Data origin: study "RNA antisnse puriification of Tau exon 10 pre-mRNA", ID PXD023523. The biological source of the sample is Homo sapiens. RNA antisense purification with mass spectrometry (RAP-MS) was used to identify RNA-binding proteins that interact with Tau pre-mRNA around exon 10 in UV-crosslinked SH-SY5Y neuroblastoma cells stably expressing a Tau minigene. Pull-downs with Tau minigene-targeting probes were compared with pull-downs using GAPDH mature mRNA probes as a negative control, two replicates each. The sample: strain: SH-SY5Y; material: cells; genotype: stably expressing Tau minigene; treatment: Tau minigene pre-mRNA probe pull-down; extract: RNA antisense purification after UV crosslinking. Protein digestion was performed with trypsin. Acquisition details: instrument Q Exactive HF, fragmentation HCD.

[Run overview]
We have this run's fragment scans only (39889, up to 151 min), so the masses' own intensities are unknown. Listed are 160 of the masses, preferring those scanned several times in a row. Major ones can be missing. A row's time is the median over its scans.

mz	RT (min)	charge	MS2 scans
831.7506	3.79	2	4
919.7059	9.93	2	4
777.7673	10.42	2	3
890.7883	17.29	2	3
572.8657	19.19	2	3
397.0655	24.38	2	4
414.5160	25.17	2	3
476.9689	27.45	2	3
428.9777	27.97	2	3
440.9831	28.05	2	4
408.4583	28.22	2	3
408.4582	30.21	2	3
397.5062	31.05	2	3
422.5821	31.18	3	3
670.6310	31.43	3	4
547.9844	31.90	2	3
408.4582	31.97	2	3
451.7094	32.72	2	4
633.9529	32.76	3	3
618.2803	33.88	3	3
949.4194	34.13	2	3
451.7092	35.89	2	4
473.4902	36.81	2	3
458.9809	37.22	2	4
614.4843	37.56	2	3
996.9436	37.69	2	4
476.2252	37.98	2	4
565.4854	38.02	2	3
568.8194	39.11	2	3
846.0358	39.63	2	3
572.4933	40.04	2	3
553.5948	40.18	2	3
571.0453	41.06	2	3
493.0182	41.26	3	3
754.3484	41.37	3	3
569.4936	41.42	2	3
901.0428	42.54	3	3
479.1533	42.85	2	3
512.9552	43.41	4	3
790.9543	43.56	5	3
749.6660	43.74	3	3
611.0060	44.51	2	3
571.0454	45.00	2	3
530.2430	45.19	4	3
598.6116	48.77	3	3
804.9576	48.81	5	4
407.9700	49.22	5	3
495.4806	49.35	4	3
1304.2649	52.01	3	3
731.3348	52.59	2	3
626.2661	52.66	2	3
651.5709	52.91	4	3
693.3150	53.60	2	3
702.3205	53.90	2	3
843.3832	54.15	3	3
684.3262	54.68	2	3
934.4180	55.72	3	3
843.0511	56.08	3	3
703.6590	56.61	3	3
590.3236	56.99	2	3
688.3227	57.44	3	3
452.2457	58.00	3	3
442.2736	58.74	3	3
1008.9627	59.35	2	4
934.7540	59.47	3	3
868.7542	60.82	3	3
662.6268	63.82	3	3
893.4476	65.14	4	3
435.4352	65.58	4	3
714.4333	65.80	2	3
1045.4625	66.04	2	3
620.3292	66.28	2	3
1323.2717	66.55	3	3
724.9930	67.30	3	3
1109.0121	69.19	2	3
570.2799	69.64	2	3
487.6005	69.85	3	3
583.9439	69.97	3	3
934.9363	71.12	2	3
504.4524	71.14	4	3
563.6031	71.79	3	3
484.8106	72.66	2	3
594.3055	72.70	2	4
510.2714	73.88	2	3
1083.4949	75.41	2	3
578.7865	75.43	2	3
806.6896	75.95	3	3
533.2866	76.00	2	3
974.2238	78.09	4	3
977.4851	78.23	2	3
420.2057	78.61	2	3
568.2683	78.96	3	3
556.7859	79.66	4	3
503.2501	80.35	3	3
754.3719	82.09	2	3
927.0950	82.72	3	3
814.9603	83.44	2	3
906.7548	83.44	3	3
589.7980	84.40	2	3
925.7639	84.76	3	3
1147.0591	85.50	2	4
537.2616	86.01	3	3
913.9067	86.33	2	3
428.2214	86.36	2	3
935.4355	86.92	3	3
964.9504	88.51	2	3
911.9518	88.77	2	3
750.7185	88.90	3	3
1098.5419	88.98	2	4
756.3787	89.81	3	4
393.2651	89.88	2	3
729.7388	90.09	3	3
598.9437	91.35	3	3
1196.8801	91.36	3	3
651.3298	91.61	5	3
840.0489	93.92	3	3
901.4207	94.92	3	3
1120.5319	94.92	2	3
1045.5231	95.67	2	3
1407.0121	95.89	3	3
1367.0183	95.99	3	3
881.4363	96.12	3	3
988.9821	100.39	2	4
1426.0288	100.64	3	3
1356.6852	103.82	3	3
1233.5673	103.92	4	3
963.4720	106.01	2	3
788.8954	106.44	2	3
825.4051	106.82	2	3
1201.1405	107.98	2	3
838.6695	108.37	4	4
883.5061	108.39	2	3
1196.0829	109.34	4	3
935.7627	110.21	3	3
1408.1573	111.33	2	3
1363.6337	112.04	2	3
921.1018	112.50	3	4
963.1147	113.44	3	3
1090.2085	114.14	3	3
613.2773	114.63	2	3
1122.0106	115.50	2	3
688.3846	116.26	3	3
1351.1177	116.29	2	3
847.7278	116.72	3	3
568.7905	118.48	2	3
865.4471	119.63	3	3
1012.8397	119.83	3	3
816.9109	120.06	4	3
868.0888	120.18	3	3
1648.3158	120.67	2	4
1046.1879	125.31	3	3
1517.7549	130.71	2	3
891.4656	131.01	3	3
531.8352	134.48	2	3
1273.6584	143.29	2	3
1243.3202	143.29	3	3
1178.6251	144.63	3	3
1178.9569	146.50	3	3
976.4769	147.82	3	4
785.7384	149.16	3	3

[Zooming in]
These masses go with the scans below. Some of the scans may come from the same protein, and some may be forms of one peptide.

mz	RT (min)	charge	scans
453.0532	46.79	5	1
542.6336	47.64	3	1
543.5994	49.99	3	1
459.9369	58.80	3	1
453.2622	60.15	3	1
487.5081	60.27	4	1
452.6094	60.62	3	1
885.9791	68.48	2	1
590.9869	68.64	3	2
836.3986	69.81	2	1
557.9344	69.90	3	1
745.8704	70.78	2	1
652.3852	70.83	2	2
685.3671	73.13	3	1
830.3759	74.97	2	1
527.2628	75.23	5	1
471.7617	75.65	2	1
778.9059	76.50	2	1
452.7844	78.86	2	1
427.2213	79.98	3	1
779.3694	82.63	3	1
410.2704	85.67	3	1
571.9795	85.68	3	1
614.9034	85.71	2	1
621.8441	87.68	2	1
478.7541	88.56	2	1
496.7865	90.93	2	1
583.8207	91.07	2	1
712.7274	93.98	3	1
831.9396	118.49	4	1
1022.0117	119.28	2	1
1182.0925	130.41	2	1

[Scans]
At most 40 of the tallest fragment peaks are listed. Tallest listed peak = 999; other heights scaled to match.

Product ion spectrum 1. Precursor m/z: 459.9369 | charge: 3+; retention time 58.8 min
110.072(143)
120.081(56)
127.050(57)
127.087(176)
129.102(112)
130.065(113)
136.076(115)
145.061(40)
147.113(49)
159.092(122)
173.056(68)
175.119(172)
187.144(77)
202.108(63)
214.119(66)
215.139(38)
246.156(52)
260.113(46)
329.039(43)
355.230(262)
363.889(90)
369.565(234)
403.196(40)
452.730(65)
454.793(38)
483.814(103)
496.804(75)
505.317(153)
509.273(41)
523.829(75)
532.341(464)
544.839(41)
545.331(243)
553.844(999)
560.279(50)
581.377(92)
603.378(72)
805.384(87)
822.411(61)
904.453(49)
Fragment ions:
175.119  y1 +R
581.377  y5
454.793  y7(2+) +K[+43.0058]R
505.317  y8(2+) +T
553.844  y9(2+) +P
369.565  y9(3+)
603.378  y10(2+) +V
173.056  b2 +GD
496.804  y8-NH3(2+)
544.839  y9-H2O(2+)
545.331  y9-NH3(2+)
145.061  a2
Best candidate: GDVPTK[+43.0058]RPPVLR
Match confidence: strong

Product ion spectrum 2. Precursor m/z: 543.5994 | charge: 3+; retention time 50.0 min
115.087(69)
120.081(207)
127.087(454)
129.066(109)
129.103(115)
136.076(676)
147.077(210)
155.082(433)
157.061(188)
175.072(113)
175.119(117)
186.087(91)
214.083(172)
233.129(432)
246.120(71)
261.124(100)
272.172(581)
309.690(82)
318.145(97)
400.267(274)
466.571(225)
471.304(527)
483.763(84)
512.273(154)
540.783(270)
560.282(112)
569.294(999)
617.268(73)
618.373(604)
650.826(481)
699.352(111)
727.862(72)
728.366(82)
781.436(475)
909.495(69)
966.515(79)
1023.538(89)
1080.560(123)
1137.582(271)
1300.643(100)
Fragment ions:
175.119  y1 +R
272.172  y2 +P
400.267  y3 +K
471.304  y4 +A
618.373  y5 +F
309.690  y5(2+)
781.436  y6 +Y
909.495  y7 +Q
966.515  y8 +G
483.763  y8(2+)
1023.538  y9 +G
512.273  y9(2+)
1080.560  y10 +G
540.783  y10(2+)
1137.582  y11 +G
569.294  y11(2+)
1300.643  y12 +Y
650.826  y12(2+)
699.352  y13(2+) +P
466.571  y13(3+)
727.862  y14(2+) +G
175.072  b2 +SS
157.061  b2-H2O
214.083  b3-H2O
147.077  a2
127.087  internal-GP-CO
155.082  internal-GP
186.087  internal-GQ
233.129  internal-PY-CO
261.124  internal-PY
318.145  internal-GPY
120.081  immonium F
136.076  immonium Y
728.366  y14(2+) isotope
Best candidate: SSGPYGGGGQYFAKPR
Match confidence: very strong

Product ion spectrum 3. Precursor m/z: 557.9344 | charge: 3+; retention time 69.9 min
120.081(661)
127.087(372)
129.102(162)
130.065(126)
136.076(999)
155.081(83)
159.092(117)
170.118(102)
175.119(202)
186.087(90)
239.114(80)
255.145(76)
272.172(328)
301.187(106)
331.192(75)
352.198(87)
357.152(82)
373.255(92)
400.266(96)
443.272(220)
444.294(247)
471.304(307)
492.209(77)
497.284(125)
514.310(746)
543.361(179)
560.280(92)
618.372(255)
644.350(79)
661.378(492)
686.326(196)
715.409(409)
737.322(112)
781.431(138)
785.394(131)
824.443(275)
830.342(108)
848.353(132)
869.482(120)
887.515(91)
Fragment ions:
175.119  y1 +R
272.172  y2 +P
443.272  y3 +K[+43.0058]
514.310  y4 +A
661.378  y5 +F
331.192  y5(2+)
824.443  y6 +Y
492.209  b5
848.353  b10
255.145  y2-NH3
497.284  y4-NH3
644.350  y5-NH3
830.342  b10-H2O
127.087  internal-GP-CO
155.081  internal-GP
186.087  internal-GQ
120.081  immonium F
136.076  immonium Y
Best candidate: SSGPYGGGGQYFAK[+43.0058]PR
Match confidence: weak

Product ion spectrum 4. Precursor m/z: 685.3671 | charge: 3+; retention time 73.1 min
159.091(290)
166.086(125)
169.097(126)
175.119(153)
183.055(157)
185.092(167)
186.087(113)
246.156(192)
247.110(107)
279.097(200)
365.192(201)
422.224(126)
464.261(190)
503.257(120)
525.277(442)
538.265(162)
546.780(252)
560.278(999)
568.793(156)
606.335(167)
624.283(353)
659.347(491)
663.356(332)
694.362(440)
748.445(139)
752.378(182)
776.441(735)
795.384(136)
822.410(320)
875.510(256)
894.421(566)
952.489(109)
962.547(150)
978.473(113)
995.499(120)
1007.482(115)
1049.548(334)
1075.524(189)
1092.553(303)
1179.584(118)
Fragment ions:
422.224  y4
624.283  y6 +SD
795.384  y7 +K[+43.0058]
995.499  y9 +SL
1092.553  y10 +P
546.780  y10(2+)
1179.584  y11 +S
365.192  b3 +LNH
464.261  b4 +V
606.335  b6 +AA
663.356  b7 +G
776.441  b8 +L
875.510  b9 +V
962.547  b10 +S
978.473  y9-NH3
1075.524  y10-NH3
538.265  y10-NH3(2+)
748.445  a8
Best candidate: LNHVAAGLVSPSLK[+43.0058]SDTSSK
Match confidence: strong

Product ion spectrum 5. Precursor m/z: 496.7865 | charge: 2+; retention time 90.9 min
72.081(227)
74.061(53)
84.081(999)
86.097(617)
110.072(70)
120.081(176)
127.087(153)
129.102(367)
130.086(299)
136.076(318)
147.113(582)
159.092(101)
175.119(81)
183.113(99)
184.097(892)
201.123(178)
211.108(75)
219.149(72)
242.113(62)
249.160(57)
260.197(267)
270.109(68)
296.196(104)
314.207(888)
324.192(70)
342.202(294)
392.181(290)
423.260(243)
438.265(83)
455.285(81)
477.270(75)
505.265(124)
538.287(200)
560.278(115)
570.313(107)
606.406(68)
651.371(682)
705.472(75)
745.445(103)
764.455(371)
Fragment ions:
147.113  y1 +K
538.287  y4 +EVY
651.371  y5 +I
764.455  y6 +L
342.202  b3 +DLL
455.285  b4 +I
129.102  y1-H2O
130.086  y1-NH3
211.108  b2-H2O
324.192  b3-H2O
201.123  a2
314.207  a3
392.181  internal-EVY
505.265  internal-IEVY
72.081  immonium V
84.081  immonium K-NH3
86.097  immonium L/I
136.076  immonium Y
Best candidate: DLLIEVYK
Match confidence: very strong

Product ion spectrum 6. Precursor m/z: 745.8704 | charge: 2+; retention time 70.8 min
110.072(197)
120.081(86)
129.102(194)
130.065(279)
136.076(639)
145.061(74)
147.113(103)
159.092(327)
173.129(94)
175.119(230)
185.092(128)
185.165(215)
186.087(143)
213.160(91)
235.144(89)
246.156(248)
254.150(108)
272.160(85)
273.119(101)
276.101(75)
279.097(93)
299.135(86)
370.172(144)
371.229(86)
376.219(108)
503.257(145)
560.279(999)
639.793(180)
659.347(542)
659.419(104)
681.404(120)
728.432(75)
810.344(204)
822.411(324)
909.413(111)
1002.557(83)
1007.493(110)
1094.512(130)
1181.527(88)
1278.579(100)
Fragment ions:
147.113  y1 +K
810.344  y6
909.413  y7 +V
1181.527  y10 +SNA
1278.579  y11 +P
639.793  y11(2+)
213.160  b2 +VL
129.102  y1-H2O
185.165  a2
273.119  internal-SNA
299.135  internal-PSN
370.172  internal-PSNA
159.092  immonium W
Best candidate: VLPSNAVWM[+15.9949]ENSK
Match confidence: very strong

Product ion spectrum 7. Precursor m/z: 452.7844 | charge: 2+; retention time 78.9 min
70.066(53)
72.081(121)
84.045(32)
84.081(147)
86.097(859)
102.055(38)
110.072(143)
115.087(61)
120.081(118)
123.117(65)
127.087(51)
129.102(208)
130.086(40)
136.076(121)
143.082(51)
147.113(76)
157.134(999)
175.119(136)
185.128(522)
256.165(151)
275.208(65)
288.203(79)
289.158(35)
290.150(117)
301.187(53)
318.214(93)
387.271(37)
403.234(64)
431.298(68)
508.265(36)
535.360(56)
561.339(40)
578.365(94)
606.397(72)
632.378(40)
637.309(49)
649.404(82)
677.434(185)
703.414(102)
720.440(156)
Fragment ions:
147.113  y1 +K
318.214  y2 +K[+43.0058]
431.298  y3 +L
578.365  y4 +F
649.404  y5 +A
720.440  y6 +A
185.128  b2 +AL
256.165  b3 +A
129.102  y1-H2O
130.086  y1-NH3
301.187  y2-NH3
561.339  y4-NH3
632.378  y5-NH3
703.414  y6-NH3
157.134  a2
115.087  internal-AA-CO
143.082  internal-AA
290.150  internal-AAF
403.234  internal-LAAF
84.081  immonium K-NH3
86.097  immonium L/I
120.081  immonium F
Best candidate: ALAAFLK[+43.0058]K
Match confidence: strong

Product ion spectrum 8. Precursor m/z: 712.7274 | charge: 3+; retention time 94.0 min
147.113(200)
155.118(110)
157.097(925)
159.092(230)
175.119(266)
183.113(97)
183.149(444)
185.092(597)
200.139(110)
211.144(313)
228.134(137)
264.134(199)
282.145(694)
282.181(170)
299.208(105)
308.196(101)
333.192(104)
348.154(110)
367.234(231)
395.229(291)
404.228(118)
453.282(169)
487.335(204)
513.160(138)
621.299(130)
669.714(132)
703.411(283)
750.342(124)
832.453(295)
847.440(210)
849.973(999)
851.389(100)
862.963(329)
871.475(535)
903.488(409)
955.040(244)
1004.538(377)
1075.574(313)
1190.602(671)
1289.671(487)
Fragment ions:
175.119  y1 +R
487.335  y4 +LAK
703.411  y6 +TD
832.453  y7 +E
903.488  y8 +A
1004.538  y9 +T
1075.574  y10 +A
1190.602  y11 +D
1289.671  y12 +V
871.475  y16(2+)
185.092  b2 +SP
282.145  b3 +P
395.229  b4 +I
862.963  y16-NH3(2+)
264.134  b3-H2O
157.097  a2
367.234  a4
183.149  internal-PI-CO
200.139  internal-AK
211.144  internal-PI
282.181  internal-PLA
308.196  internal-PPI
453.282  internal-PLAK[+43.0058]
Best candidate: SPPIPLAK[+43.0058]VDATAETDLAKR
Match confidence: strong

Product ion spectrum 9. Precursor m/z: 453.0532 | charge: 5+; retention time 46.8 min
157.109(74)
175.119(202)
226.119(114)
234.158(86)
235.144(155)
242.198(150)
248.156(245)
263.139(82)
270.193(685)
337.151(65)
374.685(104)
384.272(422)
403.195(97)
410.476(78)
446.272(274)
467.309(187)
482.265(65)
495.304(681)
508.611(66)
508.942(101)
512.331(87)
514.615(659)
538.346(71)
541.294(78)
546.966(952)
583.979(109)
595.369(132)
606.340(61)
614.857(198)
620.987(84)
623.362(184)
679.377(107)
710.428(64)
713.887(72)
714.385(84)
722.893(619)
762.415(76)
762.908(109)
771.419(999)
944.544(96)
Fragment ions:
175.119  y1 +R
538.346  y4 +HLL
710.428  y6 +TA
944.544  y8 +PH
614.857  y10(2+) +QR
679.377  y11(2+) +E
722.893  y12(2+) +S
482.265  y12(3+)
771.419  y13(2+) +P
514.615  y13(3+)
546.966  y14(3+) +P
270.193  b2 +RL
495.304  b4 +PQ
248.156  b4(2+)
623.362  b5 +Q
620.987  b16(3+)
157.109  y1-H2O
713.887  y12-H2O(2+)
714.385  y12-NH3(2+)
762.415  y13-H2O(2+)
762.908  y13-NH3(2+)
606.340  b5-NH3
242.198  a2
467.309  a4
595.369  a5
226.119  internal-PQ
Best candidate: RLPQQPPSEQRPHTAHLLR
Match confidence: very strong

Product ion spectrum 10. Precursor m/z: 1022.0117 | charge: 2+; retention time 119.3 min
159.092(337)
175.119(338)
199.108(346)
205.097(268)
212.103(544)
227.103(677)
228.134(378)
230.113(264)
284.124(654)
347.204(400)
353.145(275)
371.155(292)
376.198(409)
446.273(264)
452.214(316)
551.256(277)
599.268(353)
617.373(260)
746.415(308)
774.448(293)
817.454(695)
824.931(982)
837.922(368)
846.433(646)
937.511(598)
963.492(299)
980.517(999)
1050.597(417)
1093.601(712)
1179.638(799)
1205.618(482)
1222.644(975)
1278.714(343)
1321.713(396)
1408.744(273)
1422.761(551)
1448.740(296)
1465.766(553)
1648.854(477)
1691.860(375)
Fragment ions:
175.119  y1 +R
347.204  y3 +AT
446.273  y4 +V
617.373  y5 +K[+43.0058]
746.415  y6 +E
817.454  y7 +A
980.517  y8 +Y
1093.601  y9 +L
1222.644  y10 +E
1321.713  y11 +V
1408.744  y12 +S
1465.766  y13 +G
1691.860  y15 +PE
846.433  y15(2+)
205.097  b2 +FG
963.492  y8-NH3
1205.618  y10-NH3
1448.740  y13-NH3
837.922  y15-NH3(2+)
199.108  internal-PE-CO
227.103  internal-PE
284.124  internal-PEG
371.155  internal-PEGS
599.268  internal-PEGSVE
Best candidate: FGFPEGSVELYAEK[+43.0058]VATR
Match confidence: strong

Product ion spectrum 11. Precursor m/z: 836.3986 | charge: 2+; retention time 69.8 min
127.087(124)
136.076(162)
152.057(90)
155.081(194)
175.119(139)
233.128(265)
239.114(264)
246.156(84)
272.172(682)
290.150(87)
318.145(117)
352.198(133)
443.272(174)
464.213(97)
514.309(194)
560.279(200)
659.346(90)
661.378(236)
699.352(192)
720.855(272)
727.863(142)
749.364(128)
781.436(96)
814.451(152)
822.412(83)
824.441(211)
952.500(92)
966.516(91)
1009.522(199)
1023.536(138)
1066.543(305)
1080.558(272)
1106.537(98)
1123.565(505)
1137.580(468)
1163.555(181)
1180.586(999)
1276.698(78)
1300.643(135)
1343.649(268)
Compared with scan 2, this peptide measures about 43.01 Da heavier. Shared peaks include scan 2's y1 and y2. Shifted by that mass: that scan's y3 to 443.272, y4 to 514.309, y5 to 661.378, y6 to 824.441, y7 to 952.500.
Fragment ions:
175.119  y1 +R
272.172  y2 +P
443.272  y3 +K[+43.0058]
514.309  y4 +A
661.378  y5 +F
824.441  y6 +Y
952.500  y7 +Q
1009.522  y8 +G
1066.543  y9 +G
1123.565  y10 +G
1180.586  y11 +G
1343.649  y12 +Y
720.855  y13(2+) +P
749.364  y14(2+) +G
1106.537  y10-NH3
1163.555  y11-NH3
127.087  internal-GP-CO
155.081  internal-GP
318.145  internal-GPY
136.076  immonium Y
Best candidate: SSGPYGGGGQYFAK[+43.0058]PR
Match confidence: strong

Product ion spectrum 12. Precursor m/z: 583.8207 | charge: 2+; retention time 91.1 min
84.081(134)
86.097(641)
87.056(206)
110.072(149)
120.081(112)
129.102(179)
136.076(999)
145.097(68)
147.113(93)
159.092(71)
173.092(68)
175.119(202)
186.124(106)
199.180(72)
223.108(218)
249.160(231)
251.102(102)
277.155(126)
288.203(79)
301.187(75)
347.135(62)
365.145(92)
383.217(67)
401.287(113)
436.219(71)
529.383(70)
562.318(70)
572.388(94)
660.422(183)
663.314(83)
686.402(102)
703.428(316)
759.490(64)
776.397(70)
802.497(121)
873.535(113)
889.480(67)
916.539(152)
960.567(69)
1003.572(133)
Fragment ions:
175.119  y1 +R
288.203  y2 +L
401.287  y3 +L
572.388  y4 +K[+43.0058]
703.428  y5 +M
802.497  y6 +V
916.539  y7 +N
1003.572  y8 +S
251.102  b2 +YS
365.145  b3 +N
686.402  y5-NH3
347.135  b3-H2O
223.108  a2
86.097  immonium L/I
87.056  immonium N
136.076  immonium Y
Best candidate: YSNVMK[+43.0058]LLR
Match confidence: strong

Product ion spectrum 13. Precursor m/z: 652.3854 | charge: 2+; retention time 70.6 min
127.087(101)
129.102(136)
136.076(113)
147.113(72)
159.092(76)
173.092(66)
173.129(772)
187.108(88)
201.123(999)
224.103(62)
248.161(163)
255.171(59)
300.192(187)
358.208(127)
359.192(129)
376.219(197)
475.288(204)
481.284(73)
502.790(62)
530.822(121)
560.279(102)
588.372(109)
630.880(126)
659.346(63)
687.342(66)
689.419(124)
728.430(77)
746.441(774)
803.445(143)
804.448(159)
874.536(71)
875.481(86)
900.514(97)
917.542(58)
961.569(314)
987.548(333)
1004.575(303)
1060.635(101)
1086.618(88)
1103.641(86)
Fragment ions:
147.113  y1 +K
248.161  y2 +T
376.219  y3 +Q
475.288  y4 +V
588.372  y5 +L
689.419  y6 +T
746.441  y7 +G
917.542  y8 +K[+43.0058]
1004.575  y9 +S
502.790  y9(2+)
1103.641  y10 +V
201.123  b2 +SL
300.192  b3 +V
129.102  y1-H2O
358.208  y3-H2O
359.192  y3-NH3
728.430  y7-H2O
900.514  y8-NH3
987.548  y9-NH3
1086.618  y10-NH3
173.129  a2
187.108  internal-VS
Best candidate: SLVSK[+43.0058]GTLVQTK
Match confidence: strong

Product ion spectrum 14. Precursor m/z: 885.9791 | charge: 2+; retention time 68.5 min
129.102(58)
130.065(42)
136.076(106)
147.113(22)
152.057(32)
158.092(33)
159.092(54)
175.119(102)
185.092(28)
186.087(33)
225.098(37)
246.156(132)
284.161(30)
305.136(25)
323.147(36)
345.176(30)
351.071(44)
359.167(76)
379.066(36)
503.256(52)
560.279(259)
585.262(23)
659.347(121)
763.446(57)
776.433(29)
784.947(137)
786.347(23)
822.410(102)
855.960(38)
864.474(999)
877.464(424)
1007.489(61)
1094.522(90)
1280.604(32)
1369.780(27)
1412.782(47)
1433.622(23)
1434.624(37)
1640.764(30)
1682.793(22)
Fragment ions:
175.119  y1 +R
1412.782  y14
784.947  y15(2+) +R
359.167  b3 +SDR
585.262  b5 +PE
158.092  y1-NH3
776.433  y15-NH3(2+)
877.464  parent-NH3(2+)
Best candidate: SDRPELTGAK[+43.0058]VVVSGGR
Match confidence: weak

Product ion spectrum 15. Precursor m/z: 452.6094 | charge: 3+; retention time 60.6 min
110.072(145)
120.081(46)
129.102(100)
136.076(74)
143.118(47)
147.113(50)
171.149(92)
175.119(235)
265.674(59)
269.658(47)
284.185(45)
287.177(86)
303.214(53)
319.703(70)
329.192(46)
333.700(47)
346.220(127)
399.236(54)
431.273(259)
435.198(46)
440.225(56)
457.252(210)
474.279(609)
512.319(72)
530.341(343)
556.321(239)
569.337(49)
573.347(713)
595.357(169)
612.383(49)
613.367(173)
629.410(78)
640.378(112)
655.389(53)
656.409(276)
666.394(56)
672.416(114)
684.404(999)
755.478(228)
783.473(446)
Fragment ions:
175.119  y1 +R
346.220  y2 +K[+43.0058]
474.279  y3 +Q
573.347  y4 +V
287.177  y4(2+)
672.416  y5 +V
399.236  b3 +IRE
512.319  b4 +L
613.367  b5 +T
684.404  b6 +A
783.473  b7 +V
329.192  y2-NH3
457.252  y3-NH3
556.321  y4-NH3
655.389  y5-NH3
595.357  b5-H2O
666.394  b6-H2O
333.700  b6-H2O(2+)
656.409  a6
755.478  a7
Best candidate: IRELTAVVQK[+43.0058]R
Match confidence: strong

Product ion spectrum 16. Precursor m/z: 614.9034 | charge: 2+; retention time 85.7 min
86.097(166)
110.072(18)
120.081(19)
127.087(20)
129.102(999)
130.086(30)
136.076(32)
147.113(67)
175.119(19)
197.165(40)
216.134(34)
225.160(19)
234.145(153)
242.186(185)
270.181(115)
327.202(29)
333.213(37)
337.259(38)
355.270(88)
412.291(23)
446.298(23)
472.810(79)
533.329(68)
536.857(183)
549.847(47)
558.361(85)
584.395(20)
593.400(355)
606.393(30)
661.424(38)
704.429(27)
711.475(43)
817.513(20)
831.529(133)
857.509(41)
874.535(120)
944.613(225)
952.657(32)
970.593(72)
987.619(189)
Fragment ions:
147.113  y1 +K
234.145  y2 +S
333.213  y3 +V
446.298  y4 +L
533.329  y5 +S
704.429  y6 +K[+43.0058]
817.513  y7 +L
874.535  y8 +G
987.619  y9 +L
558.361  y10(2+) +K
242.186  b2 +IK
355.270  b3 +L
412.291  b4 +G
129.102  y1-H2O
130.086  y1-NH3
216.134  y2-H2O
857.509  y8-NH3
970.593  y9-NH3
549.847  y10-NH3(2+)
225.160  b2-NH3
337.259  b3-H2O
606.393  parent-NH3(2+)
86.097  immonium L/I
Best candidate: IKLGLK[+43.0058]SLVSK
Match confidence: weak
Runners-up: IKLGIK[+43.0058]SLVSK - weak

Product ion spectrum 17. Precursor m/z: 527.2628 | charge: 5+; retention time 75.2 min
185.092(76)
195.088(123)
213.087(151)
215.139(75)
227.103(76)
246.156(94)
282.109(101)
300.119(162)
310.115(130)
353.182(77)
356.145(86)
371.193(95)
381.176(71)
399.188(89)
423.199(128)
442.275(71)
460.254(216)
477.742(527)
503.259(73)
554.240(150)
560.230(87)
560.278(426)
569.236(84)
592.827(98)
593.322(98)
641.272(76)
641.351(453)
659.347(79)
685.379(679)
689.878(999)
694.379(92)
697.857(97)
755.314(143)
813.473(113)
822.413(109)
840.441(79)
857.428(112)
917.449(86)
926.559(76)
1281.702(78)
Fragment ions:
685.379  y5
813.473  y6 +K
926.559  y7 +L
592.827  y9(2+) +EE
1281.702  y10 +P
641.351  y10(2+)
689.878  y11(2+) +P
460.254  y11(3+)
840.441  y14(2+) +DSV
195.088  b2 +GH
310.115  b3 +D
423.199  b4 +L
554.240  b5 +M
641.272  b6 +S
755.314  b7 +N
569.236  b11-H2O(2+)
185.092  internal-PD-CO
213.087  internal-PD
227.103  internal-PE
282.109  internal-PDS-H2O
300.119  internal-PDS
356.145  internal-PEE
399.188  internal-PDSV
694.379  internal-PPEELK
Best candidate: GHDLMSNTPDSVPPEELKPYHIR
Match confidence: very strong

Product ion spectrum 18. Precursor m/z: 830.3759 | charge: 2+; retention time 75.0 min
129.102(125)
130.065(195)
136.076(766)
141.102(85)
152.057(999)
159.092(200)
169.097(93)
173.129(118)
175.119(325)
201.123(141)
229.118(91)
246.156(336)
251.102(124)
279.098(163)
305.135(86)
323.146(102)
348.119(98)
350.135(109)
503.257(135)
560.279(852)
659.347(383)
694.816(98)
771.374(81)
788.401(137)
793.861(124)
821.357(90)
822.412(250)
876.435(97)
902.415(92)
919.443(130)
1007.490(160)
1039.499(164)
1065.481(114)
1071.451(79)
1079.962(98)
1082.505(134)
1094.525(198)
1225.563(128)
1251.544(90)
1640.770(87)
Fragment ions:
175.119  y1 +R
788.401  y6
919.443  y7 +M
1082.505  y8 +Y
229.118  b2 +ID
771.374  y6-NH3
902.415  y7-NH3
1065.481  y8-NH3
1251.544  y10-NH3
201.123  a2
350.135  internal-YGE
136.076  immonium Y
Best candidate: IDYGEYMDK[+43.0058]NNVR
Match confidence: weak

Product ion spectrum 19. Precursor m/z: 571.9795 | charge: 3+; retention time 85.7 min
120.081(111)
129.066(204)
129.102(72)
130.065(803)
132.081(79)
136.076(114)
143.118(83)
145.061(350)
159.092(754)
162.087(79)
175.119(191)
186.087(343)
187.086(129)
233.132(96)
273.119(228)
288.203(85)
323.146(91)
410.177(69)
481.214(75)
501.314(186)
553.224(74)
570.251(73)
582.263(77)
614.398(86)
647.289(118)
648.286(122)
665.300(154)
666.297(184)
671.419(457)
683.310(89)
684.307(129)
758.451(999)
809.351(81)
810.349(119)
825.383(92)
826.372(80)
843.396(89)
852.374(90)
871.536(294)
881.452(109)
Fragment ions:
175.119  y1 +R
288.203  y2 +L
501.314  y4 +NV
614.398  y5 +L
671.419  y6 +G
758.451  y7 +S
871.536  y8 +I
843.396  b8
570.251  b5-NH3
825.383  b8-H2O
826.372  b8-NH3
Best candidate: QATK[+43.0058]DAGQISGLNVLR
Match confidence: very weak

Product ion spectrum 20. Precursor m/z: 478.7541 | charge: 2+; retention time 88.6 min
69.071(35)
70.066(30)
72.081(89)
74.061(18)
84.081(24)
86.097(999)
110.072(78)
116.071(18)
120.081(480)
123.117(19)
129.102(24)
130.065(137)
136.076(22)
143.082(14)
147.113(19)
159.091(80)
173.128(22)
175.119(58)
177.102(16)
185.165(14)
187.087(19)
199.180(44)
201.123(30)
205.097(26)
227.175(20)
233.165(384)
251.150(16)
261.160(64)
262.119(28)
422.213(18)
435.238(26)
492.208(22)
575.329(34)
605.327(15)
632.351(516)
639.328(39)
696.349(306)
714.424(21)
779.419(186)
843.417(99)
Fragment ions:
175.119  y1 +R
435.238  y3 +LM[+15.9949]
639.328  y5 +GF
696.349  y6 +G
843.417  y7 +F
422.213  y7(2+)
261.160  b2 +IF
575.329  y5-CH4SO
632.351  y6-CH4SO
779.419  y7-CH4SO
233.165  a2
177.102  internal-FG-CO
205.097  internal-FG
262.119  internal-FGG
86.097  immonium L/I
120.081  immonium F
Best candidate: IFGGFLM[+15.9949]R
Match confidence: very strong

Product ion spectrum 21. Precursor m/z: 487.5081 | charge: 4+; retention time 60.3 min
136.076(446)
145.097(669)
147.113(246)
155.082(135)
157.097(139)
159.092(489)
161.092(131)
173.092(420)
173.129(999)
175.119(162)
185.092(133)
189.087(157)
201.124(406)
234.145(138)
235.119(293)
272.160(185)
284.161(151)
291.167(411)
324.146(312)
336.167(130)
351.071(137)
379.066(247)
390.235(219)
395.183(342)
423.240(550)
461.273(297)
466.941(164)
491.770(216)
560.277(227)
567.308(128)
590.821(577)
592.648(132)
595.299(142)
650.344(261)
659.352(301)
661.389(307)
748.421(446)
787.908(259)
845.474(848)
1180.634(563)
Fragment ions:
147.113  y1 +K
234.145  y2 +S
291.167  y3 +G
390.235  y4 +V
461.273  y5 +A
661.389  y7 +TV
748.421  y8 +S
845.474  y9 +P
423.240  y9(2+)
491.770  y10(2+) +H
1180.634  y12 +PT
590.821  y12(2+)
659.352  y13(2+) +H
787.908  y15(2+) +AW
173.092  b2 +AT
272.160  y6-NH3(2+)
650.344  y13-H2O(2+)
155.082  b2-H2O
145.097  a2
157.097  internal-VG
161.092  internal-TS-CO
173.129  internal-SL-CO
185.092  internal-PS
189.087  internal-TS
201.124  internal-SL
235.119  internal-HP
324.146  internal-WH
336.167  internal-HPT
395.183  internal-AWH
159.092  immonium W
Best candidate: ATSLAWHPTHPSTVAVGSK
Match confidence: very strong

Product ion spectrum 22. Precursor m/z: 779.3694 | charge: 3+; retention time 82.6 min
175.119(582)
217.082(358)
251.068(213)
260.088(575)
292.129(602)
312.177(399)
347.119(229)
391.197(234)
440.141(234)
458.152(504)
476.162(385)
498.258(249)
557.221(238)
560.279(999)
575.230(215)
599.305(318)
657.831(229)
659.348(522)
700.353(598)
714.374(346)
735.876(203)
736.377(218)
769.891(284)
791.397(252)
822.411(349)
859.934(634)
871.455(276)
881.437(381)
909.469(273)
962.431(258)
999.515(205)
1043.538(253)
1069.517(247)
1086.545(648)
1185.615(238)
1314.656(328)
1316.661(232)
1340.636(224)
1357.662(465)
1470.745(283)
Fragment ions:
175.119  y1 +R
312.177  y2 +H
498.258  y3 +W
599.305  y4 +T
700.353  y5 +T
871.455  y6 +K[+43.0058]
999.515  y7 +Q
1086.545  y8 +S
1185.615  y9 +V
1357.662  y11 +GD
1470.745  y12 +L
735.876  y12(2+)
881.437  y14(2+) +YQ
260.088  b3 +SGD
347.119  b4 +S
476.162  b5 +E
575.230  b6 +V
1069.517  y8-NH3
1340.636  y11-NH3
791.397  y13-NH3(2+)
458.152  b5-H2O
557.221  b6-H2O
217.082  internal-SE
292.129  internal-YQ
391.197  internal-VYQ
560.279  internal-K[+43.0058]TTW
736.377  y12(2+) isotope
Best candidate: SGDSEVYQLGDVSQK[+43.0058]TTWHR
Match confidence: strong

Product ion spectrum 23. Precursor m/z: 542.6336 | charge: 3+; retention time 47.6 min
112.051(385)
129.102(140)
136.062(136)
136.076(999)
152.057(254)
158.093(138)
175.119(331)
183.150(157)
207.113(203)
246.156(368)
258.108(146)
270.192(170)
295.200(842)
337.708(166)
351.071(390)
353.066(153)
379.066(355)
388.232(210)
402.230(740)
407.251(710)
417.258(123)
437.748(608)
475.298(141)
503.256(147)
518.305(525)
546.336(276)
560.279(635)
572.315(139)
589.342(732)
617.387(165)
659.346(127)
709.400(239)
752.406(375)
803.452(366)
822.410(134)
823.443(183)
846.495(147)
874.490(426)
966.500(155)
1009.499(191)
Fragment ions:
175.119  y1 +R
246.156  y2 +A
417.258  y3 +K[+43.0058]
518.305  y4 +T
589.342  y5 +A
752.406  y6 +Y
823.443  y7 +A
1009.499  y9 +GE
270.192  b2 +LR
407.251  b3 +H
617.387  b5 +PL
337.708  b6(2+) +G
803.452  b7 +E
402.230  b7(2+)
874.490  b8 +A
437.748  b8(2+)
158.093  y1-NH3
572.315  y5-NH3
846.495  a8
258.108  internal-GEA
136.076  immonium Y
Best candidate: LRHPLGEAYATK[+43.0058]AR
Match confidence: strong

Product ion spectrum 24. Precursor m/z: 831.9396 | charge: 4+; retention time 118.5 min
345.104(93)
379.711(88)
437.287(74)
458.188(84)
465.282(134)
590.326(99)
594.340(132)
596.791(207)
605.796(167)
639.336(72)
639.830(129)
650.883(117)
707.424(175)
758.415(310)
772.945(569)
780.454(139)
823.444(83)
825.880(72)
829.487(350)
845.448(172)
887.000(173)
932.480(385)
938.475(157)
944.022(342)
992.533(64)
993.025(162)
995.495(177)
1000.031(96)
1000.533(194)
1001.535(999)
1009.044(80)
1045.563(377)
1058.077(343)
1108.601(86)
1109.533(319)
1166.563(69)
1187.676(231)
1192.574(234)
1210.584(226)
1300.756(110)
Fragment ions: -
Best candidate: none found

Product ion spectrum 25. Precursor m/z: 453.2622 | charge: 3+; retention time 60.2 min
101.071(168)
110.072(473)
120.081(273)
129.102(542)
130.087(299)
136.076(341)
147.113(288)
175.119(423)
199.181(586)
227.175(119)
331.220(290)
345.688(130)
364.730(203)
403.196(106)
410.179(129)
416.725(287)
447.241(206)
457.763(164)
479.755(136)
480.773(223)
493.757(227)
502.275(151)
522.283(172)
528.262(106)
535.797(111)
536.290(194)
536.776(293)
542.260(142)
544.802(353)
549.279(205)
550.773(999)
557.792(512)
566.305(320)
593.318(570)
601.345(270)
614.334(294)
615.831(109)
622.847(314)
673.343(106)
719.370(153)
Fragment ions:
175.119  y1 +R
331.220  y2 +R
593.318  y4 +FD
345.688  y5(2+) +P
416.725  y7(2+) +AA
502.275  y8(2+) +K[+43.0058]
566.305  y9(2+) +Q
622.847  y10(2+) +L
227.175  b2 +IL
673.343  y5-NH3
493.757  y8-NH3(2+)
557.792  y9-NH3(2+)
614.334  y10-NH3(2+)
199.181  a2
101.071  immonium Q
120.081  immonium F
Best candidate: ILQK[+43.0058]AAPFDRR
Match confidence: strong

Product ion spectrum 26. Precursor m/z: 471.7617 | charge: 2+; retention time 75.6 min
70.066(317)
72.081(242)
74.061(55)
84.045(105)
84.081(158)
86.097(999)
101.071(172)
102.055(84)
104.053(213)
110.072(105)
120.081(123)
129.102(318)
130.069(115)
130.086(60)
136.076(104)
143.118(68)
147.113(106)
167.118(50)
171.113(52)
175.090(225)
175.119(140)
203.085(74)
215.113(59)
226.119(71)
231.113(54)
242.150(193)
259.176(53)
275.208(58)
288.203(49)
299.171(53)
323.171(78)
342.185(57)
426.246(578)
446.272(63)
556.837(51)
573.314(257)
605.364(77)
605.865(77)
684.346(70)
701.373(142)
Fragment ions: -
Best candidate: unassigned

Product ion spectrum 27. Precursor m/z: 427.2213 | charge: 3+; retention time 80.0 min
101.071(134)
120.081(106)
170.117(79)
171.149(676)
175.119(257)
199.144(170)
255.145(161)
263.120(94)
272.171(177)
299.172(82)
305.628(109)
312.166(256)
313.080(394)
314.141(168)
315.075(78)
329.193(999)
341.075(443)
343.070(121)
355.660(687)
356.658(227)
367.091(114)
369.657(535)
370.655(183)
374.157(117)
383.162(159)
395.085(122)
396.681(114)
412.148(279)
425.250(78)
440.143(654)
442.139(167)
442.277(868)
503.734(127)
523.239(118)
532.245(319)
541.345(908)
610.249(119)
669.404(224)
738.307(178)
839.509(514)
Fragment ions:
175.119  y1 +R
272.171  y2 +P
329.193  y3 +G
442.277  y4 +L
255.145  y2-NH3
312.166  y3-NH3
425.250  y4-NH3
299.172  internal-QLG
101.071  immonium Q
Best candidate: VYVM[+15.9949]GGSQLGPR
Match confidence: strong

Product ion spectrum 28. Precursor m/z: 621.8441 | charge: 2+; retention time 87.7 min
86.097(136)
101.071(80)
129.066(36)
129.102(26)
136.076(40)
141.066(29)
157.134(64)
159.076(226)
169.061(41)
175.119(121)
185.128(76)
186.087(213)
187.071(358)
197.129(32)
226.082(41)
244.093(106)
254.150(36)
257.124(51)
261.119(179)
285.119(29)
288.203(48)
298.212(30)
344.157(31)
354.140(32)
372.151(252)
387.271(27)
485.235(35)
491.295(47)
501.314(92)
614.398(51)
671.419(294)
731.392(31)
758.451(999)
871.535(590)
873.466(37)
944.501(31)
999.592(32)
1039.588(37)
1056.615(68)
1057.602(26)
Fragment ions:
175.119  y1 +R
288.203  y2 +L
387.271  y3 +V
501.314  y4 +N
614.398  y5 +L
671.419  y6 +G
758.451  y7 +S
871.535  y8 +I
999.592  y9 +Q
1056.615  y10 +G
187.071  b2 +DA
244.093  b3 +G
372.151  b4 +Q
485.235  b5 +I
491.295  y9-H2O(2+)
1039.588  y10-NH3
169.061  b2-H2O
226.082  b3-H2O
354.140  b4-H2O
159.076  a2
344.157  a4
129.066  internal-AG
186.087  internal-GQ
257.124  internal-AGQ
86.097  immonium L/I
101.071  immonium Q
Best candidate: DAGQISGLNVLR
Match confidence: very strong

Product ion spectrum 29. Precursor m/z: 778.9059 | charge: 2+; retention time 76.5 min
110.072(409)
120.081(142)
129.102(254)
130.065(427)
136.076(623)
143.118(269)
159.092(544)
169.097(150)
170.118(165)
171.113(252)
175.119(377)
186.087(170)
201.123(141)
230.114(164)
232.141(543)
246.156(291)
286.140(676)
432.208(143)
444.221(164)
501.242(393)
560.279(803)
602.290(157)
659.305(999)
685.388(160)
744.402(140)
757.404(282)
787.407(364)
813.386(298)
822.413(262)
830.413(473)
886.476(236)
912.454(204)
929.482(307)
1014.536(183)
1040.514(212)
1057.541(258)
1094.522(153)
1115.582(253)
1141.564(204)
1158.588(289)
Fragment ions:
175.119  y1 +R
232.141  y2 +G
444.221  y4 +PD
501.242  y5 +G
602.290  y6 +T
659.305  y7 +G
830.413  y8 +K[+43.0058]
929.482  y9 +V
1057.541  y10 +Q
1158.588  y11 +T
171.113  b2 +GI
286.140  b3 +D
813.386  y8-NH3
912.454  y9-NH3
1040.514  y10-NH3
1141.564  y11-NH3
143.118  a2
230.114  internal-TQ
Best candidate: GIDLTQVK[+43.0058]GTGPDGR
Match confidence: strong

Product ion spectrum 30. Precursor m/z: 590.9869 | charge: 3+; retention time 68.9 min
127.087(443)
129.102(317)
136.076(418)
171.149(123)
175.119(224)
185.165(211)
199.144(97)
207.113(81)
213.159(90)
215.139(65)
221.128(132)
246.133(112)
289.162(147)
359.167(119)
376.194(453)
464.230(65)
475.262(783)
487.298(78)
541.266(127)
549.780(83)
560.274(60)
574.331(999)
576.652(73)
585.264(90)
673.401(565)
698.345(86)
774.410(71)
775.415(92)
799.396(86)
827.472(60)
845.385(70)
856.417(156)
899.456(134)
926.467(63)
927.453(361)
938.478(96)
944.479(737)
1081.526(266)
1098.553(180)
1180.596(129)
Fragment ions:
175.119  y1 +R
289.162  y3 +GG
376.194  y4 +S
475.262  y5 +V
574.331  y6 +V
673.401  y7 +V
359.167  b3 +SDR
585.264  b5 +PE
698.345  b6 +L
799.396  b7 +T
856.417  b8 +G
927.453  b9 +A
464.230  b9(2+)
1098.553  b10 +K[+43.0058]
549.780  b10(2+)
827.472  y8-NH3
1081.526  b10-NH3
541.266  b10-NH3(2+)
1180.596  b11-NH3
899.456  a9
171.149  internal-VV-CO
199.144  internal-VV
215.139  internal-LT
Best candidate: SDRPELTGAK[+43.0058]VVVSGGR
Match confidence: strong

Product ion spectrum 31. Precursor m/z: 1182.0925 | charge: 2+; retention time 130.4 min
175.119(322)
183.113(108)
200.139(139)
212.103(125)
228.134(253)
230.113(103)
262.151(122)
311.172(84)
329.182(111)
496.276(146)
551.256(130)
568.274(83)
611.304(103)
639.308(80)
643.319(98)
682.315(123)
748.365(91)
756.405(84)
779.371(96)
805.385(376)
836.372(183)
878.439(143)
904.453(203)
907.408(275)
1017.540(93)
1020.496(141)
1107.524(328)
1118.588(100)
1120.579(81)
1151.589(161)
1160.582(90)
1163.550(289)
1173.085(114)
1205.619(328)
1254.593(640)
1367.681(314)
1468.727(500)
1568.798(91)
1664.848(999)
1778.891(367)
Fragment ions:
175.119  y1 +R
836.372  y6
907.408  y7 +A
1020.496  y8 +L
1107.524  y9 +S
1254.593  y10 +F
1367.681  y11 +I
1468.727  y12 +T
1664.848  y14 +PV
1778.891  y15 +N
228.134  b2 +QV
568.274  b5-NH3
682.315  b6-NH3
779.371  b7-NH3
878.439  b8-NH3
200.139  a2
329.182  a3
1173.085  parent-H2O(2+)
212.103  internal-NP
311.172  internal-NPV
Best candidate: QVEGK[+43.0058]NPVTIFSLATNEMWR
Match confidence: strong

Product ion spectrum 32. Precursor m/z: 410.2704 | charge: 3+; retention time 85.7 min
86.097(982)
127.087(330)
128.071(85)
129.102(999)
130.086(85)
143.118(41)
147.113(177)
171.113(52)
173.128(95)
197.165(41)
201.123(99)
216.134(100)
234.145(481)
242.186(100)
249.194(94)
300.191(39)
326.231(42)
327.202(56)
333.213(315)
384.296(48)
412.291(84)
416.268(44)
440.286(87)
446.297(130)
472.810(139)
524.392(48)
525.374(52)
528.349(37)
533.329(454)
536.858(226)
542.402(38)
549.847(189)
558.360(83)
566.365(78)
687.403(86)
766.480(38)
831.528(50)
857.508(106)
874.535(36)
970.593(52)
Fragment ions:
147.113  y1 +K
234.145  y2 +S
333.213  y3 +V
446.297  y4 +L
533.329  y5 +S
874.535  y8 +GLK[+43.0058]
558.360  y10(2+) +KL
242.186  b2 +IK
412.291  b4 +LG
525.374  b5 +L
129.102  y1-H2O
130.086  y1-NH3
216.134  y2-H2O
687.403  y6-NH3
857.508  y8-NH3
970.593  y9-NH3
549.847  y10-NH3(2+)
766.480  b7-NH3
440.286  b8-NH3(2+)
384.296  a4
143.118  internal-LG-CO
171.113  internal-LG
173.128  internal-SL-CO
201.123  internal-SL
300.191  internal-SLV
86.097  immonium L/I
Best candidate: IKLGLK[+43.0058]SLVSK
Match confidence: strong

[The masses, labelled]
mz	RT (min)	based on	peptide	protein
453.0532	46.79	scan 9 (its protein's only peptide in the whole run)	RLPQQPPSEQRPHTAHLLR	MFSD3 (rests on one peptide)
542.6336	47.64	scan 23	LRHPLGEAYATK[+43.0058]AR	HDHD3
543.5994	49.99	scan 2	SSGPYGGGGQYFAKPR	HNRNPA1
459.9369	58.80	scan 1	GDVPTK[+43.0058]RPPVLR	RPL7A
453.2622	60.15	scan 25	ILQK[+43.0058]AAPFDRR	DDB2
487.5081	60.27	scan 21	ATSLAWHPTHPSTVAVGSK	DDB2
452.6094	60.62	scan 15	IRELTAVVQK[+43.0058]R	RPS3
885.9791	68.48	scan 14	SDRPELTGAK[+43.0058]VVVSGGR (only a guess)	ETFA, if the peptide is right
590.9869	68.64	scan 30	SDRPELTGAK[+43.0058]VVVSGGR	ETFA
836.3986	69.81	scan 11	SSGPYGGGGQYFAK[+43.0058]PR	HNRNPA1
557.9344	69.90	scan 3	SSGPYGGGGQYFAK[+43.0058]PR (only a guess)	HNRNPA1, if the peptide is right
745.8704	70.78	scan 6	VLPSNAVWM[+15.9949]ENSK	ACOT9
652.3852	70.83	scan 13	SLVSK[+43.0058]GTLVQTK	H1-2 (or a close relative)
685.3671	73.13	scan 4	LNHVAAGLVSPSLK[+43.0058]SDTSSK	SRSF11
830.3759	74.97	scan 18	IDYGEYMDK[+43.0058]NNVR (only a guess)	SSBP1, if the peptide is right
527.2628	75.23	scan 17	GHDLMSNTPDSVPPEELKPYHIR	DARS2
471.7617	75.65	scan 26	unknown	-
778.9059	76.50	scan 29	GIDLTQVK[+43.0058]GTGPDGR	DLAT
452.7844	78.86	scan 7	ALAAFLK[+43.0058]K	RPS19
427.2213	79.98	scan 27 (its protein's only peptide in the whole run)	VYVM[+15.9949]GGSQLGPR	KLHL31 (rests on one peptide)
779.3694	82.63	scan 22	SGDSEVYQLGDVSQK[+43.0058]TTWHR	SSBP1
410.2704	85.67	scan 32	IKLGLK[+43.0058]SLVSK	H1-2 (or a close relative)
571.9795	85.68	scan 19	QATK[+43.0058]DAGQISGLNVLR (only a guess)	HSPA9, if the peptide is right
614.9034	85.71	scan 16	IKLGLK[+43.0058]SLVSK (I or L uncertain)	H1-2 (or a close relative)
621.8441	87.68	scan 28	DAGQISGLNVLR	HSPA9
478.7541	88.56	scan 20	IFGGFLM[+15.9949]R	ACOT9
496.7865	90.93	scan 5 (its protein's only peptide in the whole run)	DLLIEVYK	ATF5 (rests on one peptide)
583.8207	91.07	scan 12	YSNVMK[+43.0058]LLR	EARS2
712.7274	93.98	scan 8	SPPIPLAK[+43.0058]VDATAETDLAKR	PDIA4
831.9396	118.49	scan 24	unknown	-
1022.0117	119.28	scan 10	FGFPEGSVELYAEK[+43.0058]VATR	RPS3
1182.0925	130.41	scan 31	QVEGK[+43.0058]NPVTIFSLATNEMWR	SSBP1

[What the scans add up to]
- Scans 6 and 20: 2 peptides of Acyl-coenzyme A thioesterase 9, mitochondrial (ACOT9, Q9Y305). These scans cover residues 280-292 and 310-317 of its 439 residues.
- Scans 10 and 15: 2 peptides of Small ribosomal subunit protein uS3 (RPS3, P23396). These scans cover residues 66-94 of its 243 residues.
- Scans 13, 16 and 32: 2 peptides of Histone H1.2 (H1-2, P16403). These scans cover residues 80-97 of its 213 residues. Each could also come from a close relative.
- Scans 21 and 25: 2 peptides of DNA damage-binding protein 2 (DDB2, Q92466). These scans cover residues 103-132 of its 427 residues.
- Scans 22 and 31: 2 peptides of Single-stranded DNA-binding protein, mitochondrial (SSBP1, Q04837). These scans cover residues 47-86 of its 148 residues. Scan 18 may belong here too.